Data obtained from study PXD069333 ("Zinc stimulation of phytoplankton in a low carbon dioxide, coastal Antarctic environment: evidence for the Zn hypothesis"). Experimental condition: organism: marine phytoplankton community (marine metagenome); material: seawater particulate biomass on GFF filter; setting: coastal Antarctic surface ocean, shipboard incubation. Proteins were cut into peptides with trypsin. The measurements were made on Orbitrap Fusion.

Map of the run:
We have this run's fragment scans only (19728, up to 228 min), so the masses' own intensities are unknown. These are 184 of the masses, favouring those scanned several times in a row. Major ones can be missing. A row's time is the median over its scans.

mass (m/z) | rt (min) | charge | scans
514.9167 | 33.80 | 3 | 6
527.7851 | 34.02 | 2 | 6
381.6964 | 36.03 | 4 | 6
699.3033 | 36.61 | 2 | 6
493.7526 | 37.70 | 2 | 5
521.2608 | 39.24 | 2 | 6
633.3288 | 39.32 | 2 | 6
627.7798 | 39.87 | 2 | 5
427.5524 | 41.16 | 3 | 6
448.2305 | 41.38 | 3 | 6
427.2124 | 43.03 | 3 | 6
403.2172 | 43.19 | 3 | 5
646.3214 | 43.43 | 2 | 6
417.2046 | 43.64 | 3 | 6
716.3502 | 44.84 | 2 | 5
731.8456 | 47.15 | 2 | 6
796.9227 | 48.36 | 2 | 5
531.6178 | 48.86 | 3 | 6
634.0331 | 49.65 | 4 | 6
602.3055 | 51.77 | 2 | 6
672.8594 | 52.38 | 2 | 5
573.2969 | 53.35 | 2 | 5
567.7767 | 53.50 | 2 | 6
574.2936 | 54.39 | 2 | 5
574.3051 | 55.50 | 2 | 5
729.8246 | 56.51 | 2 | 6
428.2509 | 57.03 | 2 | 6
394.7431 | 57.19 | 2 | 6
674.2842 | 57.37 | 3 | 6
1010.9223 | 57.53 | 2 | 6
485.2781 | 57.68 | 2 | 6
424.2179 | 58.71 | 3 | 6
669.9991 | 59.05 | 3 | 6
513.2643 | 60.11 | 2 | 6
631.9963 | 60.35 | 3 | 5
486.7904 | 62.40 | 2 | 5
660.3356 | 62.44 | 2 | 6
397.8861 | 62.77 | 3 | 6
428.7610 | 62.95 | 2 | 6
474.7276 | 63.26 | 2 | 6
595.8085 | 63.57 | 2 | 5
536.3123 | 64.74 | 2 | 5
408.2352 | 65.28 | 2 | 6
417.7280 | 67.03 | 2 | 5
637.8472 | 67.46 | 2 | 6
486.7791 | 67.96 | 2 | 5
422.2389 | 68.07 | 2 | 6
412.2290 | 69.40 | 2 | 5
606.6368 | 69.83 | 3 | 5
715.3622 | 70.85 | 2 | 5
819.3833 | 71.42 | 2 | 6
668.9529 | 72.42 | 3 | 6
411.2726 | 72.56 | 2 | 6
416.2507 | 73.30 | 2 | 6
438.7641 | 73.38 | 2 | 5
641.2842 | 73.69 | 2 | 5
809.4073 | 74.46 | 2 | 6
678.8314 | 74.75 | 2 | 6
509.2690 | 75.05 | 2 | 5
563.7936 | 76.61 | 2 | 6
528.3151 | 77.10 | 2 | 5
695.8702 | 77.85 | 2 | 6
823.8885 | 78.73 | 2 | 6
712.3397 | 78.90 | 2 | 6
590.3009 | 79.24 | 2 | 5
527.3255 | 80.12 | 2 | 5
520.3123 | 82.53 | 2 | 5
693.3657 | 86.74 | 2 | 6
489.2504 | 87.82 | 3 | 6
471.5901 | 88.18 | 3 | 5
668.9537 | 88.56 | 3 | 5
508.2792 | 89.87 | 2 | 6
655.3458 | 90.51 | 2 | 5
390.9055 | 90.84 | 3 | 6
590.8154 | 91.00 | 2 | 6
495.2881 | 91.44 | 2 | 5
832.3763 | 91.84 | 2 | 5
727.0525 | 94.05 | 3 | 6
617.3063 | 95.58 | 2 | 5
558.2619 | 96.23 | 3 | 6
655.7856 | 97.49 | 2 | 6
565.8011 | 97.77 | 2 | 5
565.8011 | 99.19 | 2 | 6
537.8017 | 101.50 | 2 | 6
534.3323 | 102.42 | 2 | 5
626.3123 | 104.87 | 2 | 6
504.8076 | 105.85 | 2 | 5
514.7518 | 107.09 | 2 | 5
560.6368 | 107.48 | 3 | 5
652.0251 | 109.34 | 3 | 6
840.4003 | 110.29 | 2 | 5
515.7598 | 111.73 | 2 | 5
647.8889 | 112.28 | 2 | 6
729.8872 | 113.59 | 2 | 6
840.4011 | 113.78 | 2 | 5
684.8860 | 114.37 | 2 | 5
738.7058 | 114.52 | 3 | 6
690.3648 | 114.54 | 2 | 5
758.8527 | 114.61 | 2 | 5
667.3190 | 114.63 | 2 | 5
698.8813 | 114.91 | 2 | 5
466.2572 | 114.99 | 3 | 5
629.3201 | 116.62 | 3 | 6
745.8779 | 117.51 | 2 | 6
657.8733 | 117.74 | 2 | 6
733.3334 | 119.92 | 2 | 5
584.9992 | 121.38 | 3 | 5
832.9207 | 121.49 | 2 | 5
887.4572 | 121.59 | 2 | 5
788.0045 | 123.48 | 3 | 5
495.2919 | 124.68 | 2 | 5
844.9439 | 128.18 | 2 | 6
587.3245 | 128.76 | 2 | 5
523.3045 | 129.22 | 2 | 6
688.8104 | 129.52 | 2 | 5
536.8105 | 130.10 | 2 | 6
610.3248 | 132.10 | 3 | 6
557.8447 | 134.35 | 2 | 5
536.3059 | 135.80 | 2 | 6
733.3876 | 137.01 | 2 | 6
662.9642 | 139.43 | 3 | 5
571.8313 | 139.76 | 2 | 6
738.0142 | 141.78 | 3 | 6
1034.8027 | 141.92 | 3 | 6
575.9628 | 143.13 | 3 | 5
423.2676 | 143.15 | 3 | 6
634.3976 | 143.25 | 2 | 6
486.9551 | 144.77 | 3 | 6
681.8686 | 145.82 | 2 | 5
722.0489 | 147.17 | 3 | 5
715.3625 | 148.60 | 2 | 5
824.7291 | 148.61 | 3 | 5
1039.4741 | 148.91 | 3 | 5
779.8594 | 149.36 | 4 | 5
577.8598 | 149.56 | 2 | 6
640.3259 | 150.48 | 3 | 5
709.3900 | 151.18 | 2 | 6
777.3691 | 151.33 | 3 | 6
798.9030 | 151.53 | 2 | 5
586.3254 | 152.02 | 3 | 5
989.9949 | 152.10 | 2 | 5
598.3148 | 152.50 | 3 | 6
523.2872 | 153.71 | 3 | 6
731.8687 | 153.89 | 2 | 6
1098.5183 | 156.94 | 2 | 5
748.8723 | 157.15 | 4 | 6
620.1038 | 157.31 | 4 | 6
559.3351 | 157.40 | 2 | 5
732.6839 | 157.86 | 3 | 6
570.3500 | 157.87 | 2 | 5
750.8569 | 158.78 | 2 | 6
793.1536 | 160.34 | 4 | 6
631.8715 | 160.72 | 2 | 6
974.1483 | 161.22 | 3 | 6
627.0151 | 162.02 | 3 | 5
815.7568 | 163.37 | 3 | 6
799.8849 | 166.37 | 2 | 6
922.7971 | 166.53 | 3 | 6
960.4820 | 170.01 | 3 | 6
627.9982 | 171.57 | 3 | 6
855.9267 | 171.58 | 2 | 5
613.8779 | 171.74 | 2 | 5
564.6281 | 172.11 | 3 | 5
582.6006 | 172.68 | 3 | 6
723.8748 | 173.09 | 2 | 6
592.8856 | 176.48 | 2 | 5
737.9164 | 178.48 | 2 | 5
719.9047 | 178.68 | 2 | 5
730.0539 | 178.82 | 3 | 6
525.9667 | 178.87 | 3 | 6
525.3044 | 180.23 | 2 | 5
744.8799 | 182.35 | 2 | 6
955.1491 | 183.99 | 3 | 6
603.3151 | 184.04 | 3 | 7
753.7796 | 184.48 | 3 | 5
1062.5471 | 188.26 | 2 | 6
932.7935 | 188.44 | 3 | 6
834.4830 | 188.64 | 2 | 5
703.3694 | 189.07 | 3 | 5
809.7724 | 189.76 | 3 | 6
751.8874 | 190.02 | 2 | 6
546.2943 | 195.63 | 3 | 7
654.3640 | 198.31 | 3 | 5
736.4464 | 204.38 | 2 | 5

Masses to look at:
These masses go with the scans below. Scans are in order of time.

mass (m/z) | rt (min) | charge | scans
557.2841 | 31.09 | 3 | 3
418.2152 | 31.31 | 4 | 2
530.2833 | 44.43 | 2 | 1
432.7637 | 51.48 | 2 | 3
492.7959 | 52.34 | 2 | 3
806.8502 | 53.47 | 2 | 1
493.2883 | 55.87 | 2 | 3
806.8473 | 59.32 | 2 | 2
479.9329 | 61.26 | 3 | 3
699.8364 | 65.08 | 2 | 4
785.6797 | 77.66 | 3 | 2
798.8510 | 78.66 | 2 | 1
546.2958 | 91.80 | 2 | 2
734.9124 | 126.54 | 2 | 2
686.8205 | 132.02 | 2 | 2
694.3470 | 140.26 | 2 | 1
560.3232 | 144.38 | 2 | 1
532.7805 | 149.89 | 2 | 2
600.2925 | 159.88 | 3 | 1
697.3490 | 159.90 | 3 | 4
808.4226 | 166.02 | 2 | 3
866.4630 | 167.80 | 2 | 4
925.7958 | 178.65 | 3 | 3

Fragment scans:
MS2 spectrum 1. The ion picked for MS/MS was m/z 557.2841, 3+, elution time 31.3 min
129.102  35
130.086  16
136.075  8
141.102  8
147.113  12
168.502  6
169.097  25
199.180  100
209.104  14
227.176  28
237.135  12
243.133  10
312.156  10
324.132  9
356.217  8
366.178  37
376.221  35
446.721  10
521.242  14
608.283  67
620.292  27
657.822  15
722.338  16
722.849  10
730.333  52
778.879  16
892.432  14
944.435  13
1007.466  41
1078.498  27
Call: LLEVHADSGKEDTGAK
Reliability: near certain, 99%
Interpreted peaks: [(199.180, "a2"), (608.283, "y12²⁺"), (1007.466, "y10"), (366.178, "y7-NH3²⁺"), (376.221, "y4"), (129.102, "y1-H2O"), (227.176, "b2"), (1078.498, "y11"), (620.292, "y6"), (722.338, "y14²⁺"), (778.879, "y15²⁺"), (130.086, "y1-NH3"), (657.822, "y13²⁺"), (209.104, "int(HA)"), (892.432, "y9"), (237.135, "int(VH)"), (147.113, "y1"), (446.721, "y9²⁺"), (243.133, "int(LE)"), (324.132, "int(HAD)"), (356.217, "b3")]

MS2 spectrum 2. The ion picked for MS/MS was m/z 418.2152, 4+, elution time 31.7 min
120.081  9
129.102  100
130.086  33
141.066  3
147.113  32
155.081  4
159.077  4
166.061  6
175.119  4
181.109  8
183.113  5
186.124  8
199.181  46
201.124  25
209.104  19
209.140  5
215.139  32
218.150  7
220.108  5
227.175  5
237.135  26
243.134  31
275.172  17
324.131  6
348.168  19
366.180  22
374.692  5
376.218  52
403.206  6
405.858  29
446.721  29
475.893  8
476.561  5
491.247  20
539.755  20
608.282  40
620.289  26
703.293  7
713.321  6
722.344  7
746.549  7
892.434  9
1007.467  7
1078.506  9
The same neutral mass as scan 1, in a different charge state and at about the same time. The peaks in common include scan 1's y4, y6, y9, y9²⁺, y10, y11, y12²⁺ and y14²⁺.
Call: LLEVHADSGKEDTGAK
Reliability: near certain, 99%
Interpreted peaks: [(129.102, "y1-H2O"), (376.218, "y4"), (199.181, "a2"), (608.282, "y12²⁺"), (130.086, "y1-NH3"), (147.113, "y1"), (215.139, "int(LE-CO)"), (243.134, "int(LE)"), (405.858, "y12³⁺"), (446.721, "y9²⁺"), (237.135, "int(VH)"), (620.289, "y6"), (201.124, "y2-NH3"), (366.180, "y7-NH3²⁺"), (539.755, "y11²⁺"), (491.247, "y5"), (209.104, "int(HA)"), (275.172, "y3"), (892.434, "y9"), (1078.506, "y11"), (181.109, "int(HA-CO)"), (186.124, "int(GK)"), (722.344, "y14²⁺"), (218.150, "y2"), (1007.467, "y10"), (403.206, "y8²⁺"), (324.131, "int(HAD)"), (209.140, "int(VH-CO)"), (227.175, "b2"), (374.692, "y7²⁺"), (159.077, "int(TG)"), (141.066, "int(TG-H2O)")]

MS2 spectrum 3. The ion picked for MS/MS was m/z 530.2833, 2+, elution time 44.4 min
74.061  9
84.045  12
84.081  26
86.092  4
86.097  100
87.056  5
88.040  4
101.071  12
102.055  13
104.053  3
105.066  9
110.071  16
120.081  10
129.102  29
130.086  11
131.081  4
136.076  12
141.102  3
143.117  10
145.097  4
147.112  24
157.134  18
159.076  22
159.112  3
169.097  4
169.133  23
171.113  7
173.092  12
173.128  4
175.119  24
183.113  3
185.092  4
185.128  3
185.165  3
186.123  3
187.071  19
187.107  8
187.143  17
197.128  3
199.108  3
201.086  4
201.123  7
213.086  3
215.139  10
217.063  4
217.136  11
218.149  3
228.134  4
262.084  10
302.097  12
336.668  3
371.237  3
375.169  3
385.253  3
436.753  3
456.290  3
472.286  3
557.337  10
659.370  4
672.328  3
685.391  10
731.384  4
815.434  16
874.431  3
Call: M(ox)NLQTAPIR
Reliability: near certain, 99%
Interpreted peaks: [(86.097, "imm. L/I"), (175.119, "y1"), (84.045, "imm. Q-NH3"), (101.071, "imm. Q"), (685.391, "y6"), (262.084, "b2"), (557.337, "y5"), (74.061, "imm. T"), (87.056, "imm. N"), (385.253, "y3"), (104.053, "imm. M"), (375.169, "b3"), (456.290, "y4")]

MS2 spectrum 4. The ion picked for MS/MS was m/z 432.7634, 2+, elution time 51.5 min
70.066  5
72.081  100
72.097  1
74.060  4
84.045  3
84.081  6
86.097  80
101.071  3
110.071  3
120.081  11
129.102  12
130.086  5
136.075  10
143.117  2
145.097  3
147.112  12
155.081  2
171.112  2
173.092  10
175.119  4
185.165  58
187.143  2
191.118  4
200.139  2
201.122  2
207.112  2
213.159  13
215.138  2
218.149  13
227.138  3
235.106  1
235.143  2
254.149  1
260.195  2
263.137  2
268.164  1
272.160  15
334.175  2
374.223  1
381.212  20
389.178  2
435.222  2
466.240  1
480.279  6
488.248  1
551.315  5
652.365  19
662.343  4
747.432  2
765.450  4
Call: VLTAVYAK
Reliability: near certain, 99%
Interpreted peaks: [(72.081, "imm. V"), (86.097, "imm. L/I"), (185.165, "a2"), (381.212, "y3"), (652.365, "y6"), (272.160, "int(TAV)"), (213.159, "b2"), (218.149, "y2"), (147.112, "y1"), (129.102, "y1-H2O"), (136.075, "imm. Y"), (173.092, "int(TA)"), (480.279, "y4"), (84.081, "imm. K-NH3"), (130.086, "y1-NH3"), (551.315, "y5"), (765.450, "y7"), (74.060, "imm. T"), (145.097, "int(TA-CO)"), (201.122, "y2-NH3"), (334.175, "int(AVY)"), (435.222, "int(TAVY)"), (200.139, "y2-H2O"), (171.112, "int(AV)"), (207.112, "int(YA-CO)"), (155.081, "int(TA-H2O)"), (747.432, "y7-H2O"), (143.117, "int(AV-CO)"), (263.137, "int(VY)"), (235.143, "int(VY-CO)"), (215.138, "int(LT)"), (187.143, "int(LT-CO)"), (254.149, "int(TAV-H2O)"), (235.106, "int(YA)"), (374.223, "y7-H2O²⁺")]

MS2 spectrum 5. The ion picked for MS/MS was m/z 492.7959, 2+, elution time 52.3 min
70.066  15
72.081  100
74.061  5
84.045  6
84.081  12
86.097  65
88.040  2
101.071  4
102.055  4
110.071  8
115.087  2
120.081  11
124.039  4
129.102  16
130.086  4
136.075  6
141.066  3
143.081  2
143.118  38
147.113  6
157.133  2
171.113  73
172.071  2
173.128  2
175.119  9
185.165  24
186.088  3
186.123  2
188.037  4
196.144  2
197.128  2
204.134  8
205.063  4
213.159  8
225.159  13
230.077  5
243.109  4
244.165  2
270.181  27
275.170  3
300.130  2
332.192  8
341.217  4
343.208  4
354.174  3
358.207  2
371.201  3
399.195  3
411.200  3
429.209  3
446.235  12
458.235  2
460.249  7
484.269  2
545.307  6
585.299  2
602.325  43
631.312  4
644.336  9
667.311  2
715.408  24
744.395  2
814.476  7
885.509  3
Call: VGLIGVNGAGK
Reliability: toss-up, 50%
Not ruled out: VGLLGVNGAGK (toss-up, 50%)
Interpreted peaks under the best match: [(72.081, "imm. V"), (171.113, "int(GL)"), (86.097, "imm. L/I"), (602.325, "y7"), (143.118, "int(GL-CO)"), (270.181, "b3"), (715.408, "y8"), (129.102, "a2"), (84.081, "imm. K-NH3"), (446.235, "y5"), (332.192, "y4"), (204.134, "y2"), (545.307, "y6"), (147.113, "y1"), (130.086, "y1-NH3"), (341.217, "int(GLIG)"), (243.109, "int(NGA)"), (885.509, "y10"), (275.170, "y3"), (186.088, "int(GAG)"), (429.209, "y5-NH3"), (585.299, "y7-NH3"), (172.071, "int(NG)"), (300.130, "int(NGAG)"), (358.207, "y8²⁺"), (186.123, "y2-H2O")]

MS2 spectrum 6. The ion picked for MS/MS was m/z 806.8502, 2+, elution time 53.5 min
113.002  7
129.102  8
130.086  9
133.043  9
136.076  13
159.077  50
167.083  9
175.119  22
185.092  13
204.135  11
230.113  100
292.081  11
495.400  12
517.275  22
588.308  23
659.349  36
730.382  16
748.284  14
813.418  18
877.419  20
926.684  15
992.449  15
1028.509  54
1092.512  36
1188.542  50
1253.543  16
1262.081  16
Call: SAAMC(cam)SQM(ox)AAANLDR
Reliability: near certain, 99%
Interpreted peaks: [(230.113, "b3"), (1028.509, "y10-CH4SO"), (159.077, "b2"), (1188.542, "y11-CH4SO"), (659.349, "y6"), (1092.512, "y10"), (588.308, "y5"), (175.119, "y1"), (517.275, "y4"), (877.419, "y8"), (813.418, "y8-CH4SO"), (730.382, "y7"), (292.081, "int(MC(cam))"), (133.043, "imm. C(cam)")]

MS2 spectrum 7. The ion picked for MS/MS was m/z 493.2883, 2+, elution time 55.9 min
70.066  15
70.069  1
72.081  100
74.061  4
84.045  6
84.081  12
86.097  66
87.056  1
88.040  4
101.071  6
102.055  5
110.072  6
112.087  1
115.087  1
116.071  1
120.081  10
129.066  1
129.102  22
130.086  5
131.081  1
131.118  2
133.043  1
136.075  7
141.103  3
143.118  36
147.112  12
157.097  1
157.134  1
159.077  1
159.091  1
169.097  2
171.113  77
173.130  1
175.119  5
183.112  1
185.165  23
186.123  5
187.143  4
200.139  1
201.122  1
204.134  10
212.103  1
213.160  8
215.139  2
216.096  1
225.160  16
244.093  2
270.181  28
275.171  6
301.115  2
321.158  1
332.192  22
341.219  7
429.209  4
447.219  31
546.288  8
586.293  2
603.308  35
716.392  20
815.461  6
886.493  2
Call: VGLIGVN(deam)GAGK
Reliability: toss-up, 50%
Not ruled out: VGLLGVN(deam)GAGK (toss-up, 50%)
Interpreted peaks under the best match: [(72.081, "imm. V"), (171.113, "int(GL)"), (86.097, "imm. L/I"), (143.118, "int(GL-CO)"), (603.308, "y7"), (447.219, "y5"), (270.181, "b3"), (332.192, "y4"), (129.102, "a2"), (716.392, "y8"), (147.112, "y1"), (84.081, "imm. K-NH3"), (204.134, "y2"), (546.288, "y6"), (341.219, "int(GLIG)"), (275.171, "y3"), (101.071, "int(GA-CO)"), (130.086, "y1-NH3"), (186.123, "y2-H2O"), (301.115, "int(N(deam)GAG)"), (886.493, "y10"), (244.093, "int(N(deam)GA)"), (157.097, "b2"), (129.066, "int(GA)")]

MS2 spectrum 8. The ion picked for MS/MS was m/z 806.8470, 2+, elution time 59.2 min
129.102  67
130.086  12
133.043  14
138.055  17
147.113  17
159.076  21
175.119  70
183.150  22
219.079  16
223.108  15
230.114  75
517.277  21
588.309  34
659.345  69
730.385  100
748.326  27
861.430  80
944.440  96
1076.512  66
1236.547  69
Same precursor as scan 6, but 6 min later. A modification may sit on another residue here, which would move the fragments between the two sites. Shared peaks include scan 6's b2, b3, y1, y4, y5, y6 and y7.
Call: SAAM(ox)C(cam)SQMAAANLDR
Reliability: near certain, 99%
Interpreted peaks: [(730.385, "y7"), (861.430, "y8"), (230.114, "b3"), (175.119, "y1"), (1236.547, "y11"), (659.345, "y6"), (1076.512, "y10"), (588.309, "y5"), (517.277, "y4"), (159.076, "b2"), (219.079, "int(AM(ox))"), (133.043, "imm. C(cam)")]

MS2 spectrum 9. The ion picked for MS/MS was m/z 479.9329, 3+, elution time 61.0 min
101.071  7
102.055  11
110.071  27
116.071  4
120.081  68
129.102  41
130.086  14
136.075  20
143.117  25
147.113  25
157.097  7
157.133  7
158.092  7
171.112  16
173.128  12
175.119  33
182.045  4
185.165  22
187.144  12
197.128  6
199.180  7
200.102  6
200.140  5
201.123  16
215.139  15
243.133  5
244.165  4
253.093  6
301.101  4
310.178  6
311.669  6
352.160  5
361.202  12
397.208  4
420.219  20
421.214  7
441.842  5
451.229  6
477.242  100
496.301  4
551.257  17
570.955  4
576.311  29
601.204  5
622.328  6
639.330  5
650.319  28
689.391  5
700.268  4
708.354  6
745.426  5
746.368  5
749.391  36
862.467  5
Call: AQVHDVVLVGGSTR
Reliability: near certain, 99%
Interpreted peaks: [(477.242, "y5"), (129.102, "int(VG-CO)"), (749.391, "b7"), (175.119, "y1"), (576.311, "y6"), (650.319, "b6"), (110.071, "imm. H"), (420.219, "y4"), (551.257, "b5"), (158.092, "y1-NH3"), (101.071, "imm. Q"), (157.097, "int(VG)"), (253.093, "int(HD)"), (622.328, "a6"), (451.229, "int(VHDV)"), (200.102, "b2"), (862.467, "b8"), (352.160, "int(VHD)"), (689.391, "y7")]

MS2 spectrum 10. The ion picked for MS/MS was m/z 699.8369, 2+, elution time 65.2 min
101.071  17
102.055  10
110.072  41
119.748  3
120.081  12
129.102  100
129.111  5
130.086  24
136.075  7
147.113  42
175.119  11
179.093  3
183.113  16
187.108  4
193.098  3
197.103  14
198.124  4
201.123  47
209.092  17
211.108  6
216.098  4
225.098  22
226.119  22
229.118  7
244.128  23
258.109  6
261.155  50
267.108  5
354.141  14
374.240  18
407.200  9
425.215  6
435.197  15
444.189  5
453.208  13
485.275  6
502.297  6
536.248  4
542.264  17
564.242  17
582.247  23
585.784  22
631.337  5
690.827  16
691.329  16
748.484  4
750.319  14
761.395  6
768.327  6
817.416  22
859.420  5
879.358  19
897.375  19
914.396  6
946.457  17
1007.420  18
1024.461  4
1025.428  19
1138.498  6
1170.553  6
Call: EVSHEWEQLNK
Reliability: near certain, 99%
Interpreted peaks: [(129.102, "y1-H2O"), (261.155, "y2"), (201.123, "a2"), (147.113, "y1"), (110.072, "imm. H"), (130.086, "y1-NH3"), (244.128, "y2-NH3"), (582.247, "b5"), (817.416, "y6"), (225.098, "int(SH)"), (585.784, "y9²⁺"), (897.375, "b7"), (879.358, "b7-H2O"), (1025.428, "b8"), (1007.420, "b8-H2O"), (374.240, "y3"), (101.071, "imm. Q"), (564.242, "b5-H2O"), (946.457, "y7"), (542.264, "y8²⁺"), (691.329, "prec-NH3²⁺"), (690.827, "prec-H2O²⁺"), (435.197, "b4-H2O"), (750.319, "b6-H2O"), (354.141, "int(SHE)"), (197.103, "int(SH-CO)"), (453.208, "b4"), (102.055, "a1"), (229.118, "b2"), (425.215, "a4"), (768.327, "b6"), (1170.553, "y9"), (485.275, "y4-NH3"), (258.109, "int(EQ)"), (211.108, "b2-H2O"), (502.297, "y4"), (1138.498, "b9"), (444.189, "int(WEQ)"), (267.108, "int(HE)"), (631.337, "y5"), (187.108, "int(VS)")]

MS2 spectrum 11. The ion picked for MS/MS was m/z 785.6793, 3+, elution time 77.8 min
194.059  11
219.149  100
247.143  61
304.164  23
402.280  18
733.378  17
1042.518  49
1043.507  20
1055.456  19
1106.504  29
Call: FVGLAC(cam)DEDNQPEM(ox)SEDRVK
Reliability: very likely, 90%
Interpreted peaks: [(219.149, "a2"), (247.143, "b2"), (1106.504, "y9"), (304.164, "b3"), (402.280, "y3"), (733.378, "y6")]

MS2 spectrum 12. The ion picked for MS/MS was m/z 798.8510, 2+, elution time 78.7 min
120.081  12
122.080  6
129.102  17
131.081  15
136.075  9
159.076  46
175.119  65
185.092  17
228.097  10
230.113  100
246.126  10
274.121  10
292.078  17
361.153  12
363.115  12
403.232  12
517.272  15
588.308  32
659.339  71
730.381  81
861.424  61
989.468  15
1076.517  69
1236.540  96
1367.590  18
Against scan 8, the neutral mass is about 15.99 Da lighter. The peaks in common include scan 8's y1, y4, y5, y6, y7, y8, y10 and y11.
Call: SAAMC(cam)SQMAAANLDR
Reliability: near certain, 99%
Interpreted peaks: [(230.113, "b3"), (1236.540, "y11"), (730.381, "y7"), (659.339, "y6"), (1076.517, "y10"), (175.119, "y1"), (861.424, "y8"), (159.076, "b2"), (588.308, "y5"), (1367.590, "y12"), (292.078, "int(MC(cam))"), (131.081, "a2"), (989.468, "y9"), (517.272, "y4"), (361.153, "b4"), (363.115, "int(AMC(cam))"), (403.232, "y3"), (274.121, "int(AAM)")]

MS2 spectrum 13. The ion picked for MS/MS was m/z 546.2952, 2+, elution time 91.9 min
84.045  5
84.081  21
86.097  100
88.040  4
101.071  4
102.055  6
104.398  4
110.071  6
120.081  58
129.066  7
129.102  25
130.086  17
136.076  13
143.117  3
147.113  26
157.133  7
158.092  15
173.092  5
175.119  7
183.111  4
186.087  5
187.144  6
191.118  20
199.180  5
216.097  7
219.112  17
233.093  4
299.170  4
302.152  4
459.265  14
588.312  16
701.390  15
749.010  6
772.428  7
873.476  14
Call: FATALEAVGGR
Reliability: near certain, 99%
Interpreted peaks: [(86.097, "imm. L/I"), (120.081, "imm. F"), (191.118, "a2"), (219.112, "b2"), (588.312, "y6"), (701.390, "y7"), (158.092, "y1-NH3"), (873.476, "y9"), (459.265, "y5"), (175.119, "y1"), (772.428, "y8"), (102.055, "imm. E"), (84.045, "imm. E-H2O"), (173.092, "int(AT)"), (302.152, "b3-H2O")]

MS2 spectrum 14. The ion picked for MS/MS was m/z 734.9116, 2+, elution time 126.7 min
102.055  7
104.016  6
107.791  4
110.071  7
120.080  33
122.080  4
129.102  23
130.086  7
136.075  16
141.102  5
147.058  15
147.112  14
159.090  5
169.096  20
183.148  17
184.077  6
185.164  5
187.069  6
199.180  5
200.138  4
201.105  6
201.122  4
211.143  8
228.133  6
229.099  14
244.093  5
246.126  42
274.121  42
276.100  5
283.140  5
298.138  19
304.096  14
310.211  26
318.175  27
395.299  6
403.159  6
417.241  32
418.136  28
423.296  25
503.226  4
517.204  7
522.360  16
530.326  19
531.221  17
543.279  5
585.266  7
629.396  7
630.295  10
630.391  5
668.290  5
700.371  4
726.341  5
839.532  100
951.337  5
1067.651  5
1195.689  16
Call: VC(pam)ENIPIVLVGNK
Reliability: likely, 75%
Interpreted peaks: [(839.532, "y8"), (274.121, "b2"), (246.126, "a2"), (417.241, "y4"), (418.136, "int(C(pam)EN)"), (318.175, "y3"), (310.211, "int(PIV)"), (423.296, "int(IPIV)"), (129.102, "y1-H2O"), (530.326, "y5"), (183.148, "int(IP-CO)"), (531.221, "int(C(pam)ENI)"), (522.360, "int(PIVLV)"), (1195.689, "y11"), (147.112, "y1"), (304.096, "int(C(pam)E)"), (630.295, "b5"), (211.143, "int(IP)"), (130.086, "y1-NH3"), (102.055, "imm. E"), (517.204, "b4"), (629.396, "y6"), (228.133, "int(NI)"), (403.159, "b3"), (276.100, "int(C(pam)E-CO)"), (244.093, "int(EN)"), (200.138, "int(NI-CO)")]

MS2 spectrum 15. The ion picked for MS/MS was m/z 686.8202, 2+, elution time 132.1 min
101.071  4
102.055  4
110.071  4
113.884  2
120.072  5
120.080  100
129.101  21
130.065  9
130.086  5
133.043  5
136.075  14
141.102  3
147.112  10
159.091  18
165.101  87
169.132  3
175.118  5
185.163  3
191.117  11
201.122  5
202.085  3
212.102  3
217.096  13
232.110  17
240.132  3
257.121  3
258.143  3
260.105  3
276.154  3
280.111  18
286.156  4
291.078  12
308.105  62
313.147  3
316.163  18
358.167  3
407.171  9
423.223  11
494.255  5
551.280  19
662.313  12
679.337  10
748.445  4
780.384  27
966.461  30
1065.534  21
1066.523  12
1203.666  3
Call: FC(cam)VWTQGAFEK
Reliability: near certain, 99%
Interpreted peaks: [(120.080, "imm. F"), (308.105, "b2"), (966.461, "y8"), (780.384, "y7"), (1065.534, "y9"), (129.101, "y1-H2O"), (551.280, "y5"), (280.111, "a2"), (159.091, "imm. W"), (232.110, "int(C(cam)V-CO)"), (662.313, "y6-NH3"), (423.223, "y3"), (147.112, "y1"), (679.337, "y6"), (407.171, "b3"), (494.255, "y4"), (133.043, "imm. C(cam)"), (130.086, "y1-NH3"), (101.071, "imm. Q"), (102.055, "imm. E"), (276.154, "y2"), (257.121, "int(QGA)"), (358.167, "int(TQGA)"), (258.143, "y2-H2O"), (260.105, "int(C(cam)V)")]

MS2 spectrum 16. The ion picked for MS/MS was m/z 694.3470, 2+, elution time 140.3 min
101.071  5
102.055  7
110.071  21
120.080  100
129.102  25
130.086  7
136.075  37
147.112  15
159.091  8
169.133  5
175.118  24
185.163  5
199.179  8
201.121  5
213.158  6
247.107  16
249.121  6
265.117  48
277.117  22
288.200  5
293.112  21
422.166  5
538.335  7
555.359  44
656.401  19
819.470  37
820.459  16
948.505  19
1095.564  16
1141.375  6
Call: EYFEYTPGILR
Reliability: near certain, 99%
Interpreted peaks: [(120.080, "imm. F"), (265.117, "a2"), (555.359, "y5"), (136.075, "imm. Y"), (819.470, "y7"), (175.118, "y1"), (277.117, "int(FE)"), (293.112, "b2"), (656.401, "y6"), (948.505, "y8"), (1095.564, "y9"), (538.335, "y5-NH3"), (102.055, "a1"), (249.121, "int(FE-CO)"), (422.166, "b3-H2O"), (288.200, "y2")]

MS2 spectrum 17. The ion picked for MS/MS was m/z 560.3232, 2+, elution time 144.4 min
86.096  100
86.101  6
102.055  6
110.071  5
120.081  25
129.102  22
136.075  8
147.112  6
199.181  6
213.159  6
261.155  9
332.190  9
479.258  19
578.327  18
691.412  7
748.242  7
Call: DSLILVFANK
Reliability: toss-up, 50%
Not ruled out: DSILLVFANK (toss-up, 50%)
Interpreted peaks under the best match: [(86.096, "imm. L/I"), (120.081, "imm. F"), (129.102, "y1-H2O"), (479.258, "y4"), (578.327, "y5"), (261.155, "y2"), (332.190, "y3"), (691.412, "y6"), (147.112, "y1"), (213.159, "int(LV)")]

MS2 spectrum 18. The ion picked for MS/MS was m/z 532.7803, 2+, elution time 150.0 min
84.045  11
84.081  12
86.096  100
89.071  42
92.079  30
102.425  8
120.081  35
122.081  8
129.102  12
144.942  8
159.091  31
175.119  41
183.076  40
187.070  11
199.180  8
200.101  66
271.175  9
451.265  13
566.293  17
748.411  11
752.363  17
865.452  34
Call: AQLWDYLR
Reliability: near certain, 99%
Interpreted peaks: [(86.096, "imm. L/I"), (200.101, "b2"), (175.119, "y1"), (183.076, "b2-NH3"), (865.452, "y6"), (159.091, "imm. W"), (752.363, "y5"), (566.293, "y4"), (451.265, "y3"), (84.045, "imm. Q-NH3"), (271.175, "y2-NH3")]

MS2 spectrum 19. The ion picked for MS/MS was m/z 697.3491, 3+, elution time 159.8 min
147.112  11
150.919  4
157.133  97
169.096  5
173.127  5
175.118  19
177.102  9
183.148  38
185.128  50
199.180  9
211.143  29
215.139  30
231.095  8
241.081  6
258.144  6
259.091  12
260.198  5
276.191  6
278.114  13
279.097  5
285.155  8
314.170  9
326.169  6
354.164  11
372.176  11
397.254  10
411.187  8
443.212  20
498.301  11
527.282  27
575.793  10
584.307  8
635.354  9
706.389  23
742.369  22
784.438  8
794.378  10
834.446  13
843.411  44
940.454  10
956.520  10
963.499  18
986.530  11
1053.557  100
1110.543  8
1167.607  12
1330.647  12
Call: AIEELGFYNPLTDETHLK
Reliability: near certain, 99%
Interpreted peaks: [(1053.557, "y9"), (157.133, "a2"), (185.128, "b2"), (843.411, "y7"), (183.148, "int(PL-CO)"), (215.139, "int(LT)"), (211.143, "int(PL)"), (527.282, "y9²⁺"), (742.369, "y6"), (443.212, "b4"), (278.114, "int(YN)"), (1167.607, "y10"), (1330.647, "y11"), (259.091, "int(EE)"), (147.112, "y1"), (372.176, "int(IEE)"), (498.301, "y4"), (354.164, "int(IEE-H2O)"), (575.793, "y10-NH3²⁺"), (956.520, "y8"), (397.254, "y3"), (314.170, "b3"), (584.307, "y10²⁺"), (231.095, "int(ET)"), (241.081, "int(EE-H2O)"), (260.198, "y2")]

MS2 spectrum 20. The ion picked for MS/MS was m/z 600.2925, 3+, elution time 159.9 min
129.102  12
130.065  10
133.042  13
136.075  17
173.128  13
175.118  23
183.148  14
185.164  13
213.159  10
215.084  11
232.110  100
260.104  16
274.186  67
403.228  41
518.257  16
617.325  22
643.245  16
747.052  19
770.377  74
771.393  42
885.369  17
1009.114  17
Call: C(cam)VFVDLEPTVVDEVR with a sodium ion in place of a proton (+21.982 Da); the site is not settled
Reliability: very likely, 90%
Interpreted peaks: [(232.110, "a2"), (770.377, "y13²⁺"), (274.186, "y2"), (403.228, "y3"), (175.118, "y1"), (617.325, "y5"), (885.369, "b7"), (518.257, "y4"), (260.104, "b2"), (643.245, "b5"), (133.042, "a1")]

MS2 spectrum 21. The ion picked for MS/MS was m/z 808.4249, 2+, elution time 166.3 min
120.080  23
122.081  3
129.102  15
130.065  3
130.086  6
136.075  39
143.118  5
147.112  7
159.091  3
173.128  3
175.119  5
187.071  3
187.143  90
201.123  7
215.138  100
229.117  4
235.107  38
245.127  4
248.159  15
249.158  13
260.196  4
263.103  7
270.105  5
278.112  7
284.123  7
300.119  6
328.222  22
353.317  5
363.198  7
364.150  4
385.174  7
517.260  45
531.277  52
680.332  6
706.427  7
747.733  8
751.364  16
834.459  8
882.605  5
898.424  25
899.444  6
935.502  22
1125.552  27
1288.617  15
Call: TLLYGGIFAYPGDTK
Reliability: near certain, 99%
Interpreted peaks: [(215.138, "b2"), (187.143, "a2"), (517.260, "y5"), (136.075, "imm. Y"), (235.107, "int(AY)"), (1125.552, "y11"), (898.424, "y8"), (120.080, "imm. F"), (328.222, "b3"), (751.364, "y7"), (129.102, "y1-H2O"), (1288.617, "y12"), (248.159, "y2"), (147.112, "y1"), (278.112, "int(YGG)"), (130.086, "y1-NH3"), (680.332, "y6")]

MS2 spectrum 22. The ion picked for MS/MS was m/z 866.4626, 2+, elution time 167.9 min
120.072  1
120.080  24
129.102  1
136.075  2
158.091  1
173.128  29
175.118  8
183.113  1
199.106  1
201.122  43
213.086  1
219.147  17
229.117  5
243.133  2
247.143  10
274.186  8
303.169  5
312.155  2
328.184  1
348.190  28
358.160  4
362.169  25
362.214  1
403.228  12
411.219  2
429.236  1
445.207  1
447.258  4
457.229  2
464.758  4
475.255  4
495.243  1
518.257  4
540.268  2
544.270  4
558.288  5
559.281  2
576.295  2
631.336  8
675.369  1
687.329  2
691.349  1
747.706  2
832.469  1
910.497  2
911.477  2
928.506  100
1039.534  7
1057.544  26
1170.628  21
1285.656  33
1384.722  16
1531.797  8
Call: SIFVDLEPTVVDEIR
Reliability: near certain, 99%
Interpreted peaks: [(928.506, "y8"), (201.122, "b2"), (1285.656, "y11"), (173.128, "a2"), (348.190, "b3"), (1057.544, "y9"), (362.169, "int(FVD)"), (120.080, "imm. F"), (1170.628, "y10"), (219.147, "int(FV-CO)"), (1384.722, "y12"), (247.143, "int(FV)"), (1531.797, "y13"), (175.118, "y1"), (631.336, "y5"), (1039.534, "y9-H2O"), (229.117, "int(DL)"), (358.160, "int(DLE)"), (447.258, "b4"), (544.270, "b5-H2O"), (475.255, "int(IFVD)"), (464.758, "y8²⁺"), (243.133, "int(LE)"), (910.497, "y8-H2O"), (457.229, "int(VDLE)"), (911.477, "y8-NH3"), (675.369, "b6"), (183.113, "b2-H2O"), (199.106, "int(PT)"), (328.184, "int(VDL)"), (158.091, "y1-NH3")]

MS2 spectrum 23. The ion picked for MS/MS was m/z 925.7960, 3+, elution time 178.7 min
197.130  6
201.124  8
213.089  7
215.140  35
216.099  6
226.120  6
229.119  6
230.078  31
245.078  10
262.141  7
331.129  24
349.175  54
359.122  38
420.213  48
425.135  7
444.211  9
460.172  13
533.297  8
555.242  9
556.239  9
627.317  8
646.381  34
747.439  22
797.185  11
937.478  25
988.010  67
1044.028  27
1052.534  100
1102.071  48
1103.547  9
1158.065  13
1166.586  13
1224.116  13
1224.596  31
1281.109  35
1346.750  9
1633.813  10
Call: LTNDEVETQLTALAERDDDLLASDK
Reliability: very likely, 90%
Interpreted peaks: [(1052.534, "y19²⁺"), (988.010, "y18²⁺"), (349.175, "y3"), (1102.071, "y20²⁺"), (420.213, "y4"), (359.122, "int(NDE)"), (215.140, "b2"), (1281.109, "y23²⁺"), (646.381, "y6"), (230.078, "int(ND)"), (1044.028, "y19-NH3²⁺"), (937.478, "y17²⁺"), (331.129, "int(TND)"), (1158.065, "y21-NH3²⁺"), (1166.586, "y21²⁺"), (460.172, "int(TNDE)"), (245.078, "int(DE)"), (444.211, "b4"), (555.242, "b5-H2O"), (533.297, "y5"), (201.124, "int(EV-CO)"), (262.141, "y2"), (229.119, "int(EV)"), (197.130, "b2-H2O"), (216.099, "int(TN)")]

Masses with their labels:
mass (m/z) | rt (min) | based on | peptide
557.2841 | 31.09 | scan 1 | LLEVHADSGKEDTGAK
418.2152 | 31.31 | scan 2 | LLEVHADSGKEDTGAK
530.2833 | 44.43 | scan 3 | M(ox)NLQTAPIR
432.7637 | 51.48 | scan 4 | VLTAVYAK
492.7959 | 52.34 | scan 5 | VGLIGVNGAGK (I or L uncertain)
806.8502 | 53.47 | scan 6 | SAAMC(cam)SQM(ox)AAANLDR
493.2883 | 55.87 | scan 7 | VGLIGVN(deam)GAGK (I or L uncertain)
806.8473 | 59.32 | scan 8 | SAAM(ox)C(cam)SQMAAANLDR
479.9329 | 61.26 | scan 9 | AQVHDVVLVGGSTR
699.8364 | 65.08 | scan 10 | EVSHEWEQLNK
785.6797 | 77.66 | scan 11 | FVGLAC(cam)DEDNQPEM(ox)SEDRVK
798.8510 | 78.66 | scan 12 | SAAMC(cam)SQMAAANLDR
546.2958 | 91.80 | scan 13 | FATALEAVGGR
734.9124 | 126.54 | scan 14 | VC(pam)ENIPIVLVGNK (uncertain)
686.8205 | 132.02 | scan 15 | FC(cam)VWTQGAFEK
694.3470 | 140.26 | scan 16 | EYFEYTPGILR
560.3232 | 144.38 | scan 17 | DSLILVFANK (I or L uncertain)
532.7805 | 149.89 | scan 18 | AQLWDYLR
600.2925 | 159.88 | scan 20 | C(cam)VFVDLEPTVVDEVR with a sodium ion in place of a proton (+21.982 Da) (unlocalised)
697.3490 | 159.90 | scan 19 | AIEELGFYNPLTDETHLK
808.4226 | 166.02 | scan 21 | TLLYGGIFAYPGDTK
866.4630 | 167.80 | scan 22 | SIFVDLEPTVVDEIR
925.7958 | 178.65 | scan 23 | LTNDEVETQLTALAERDDDLLASDK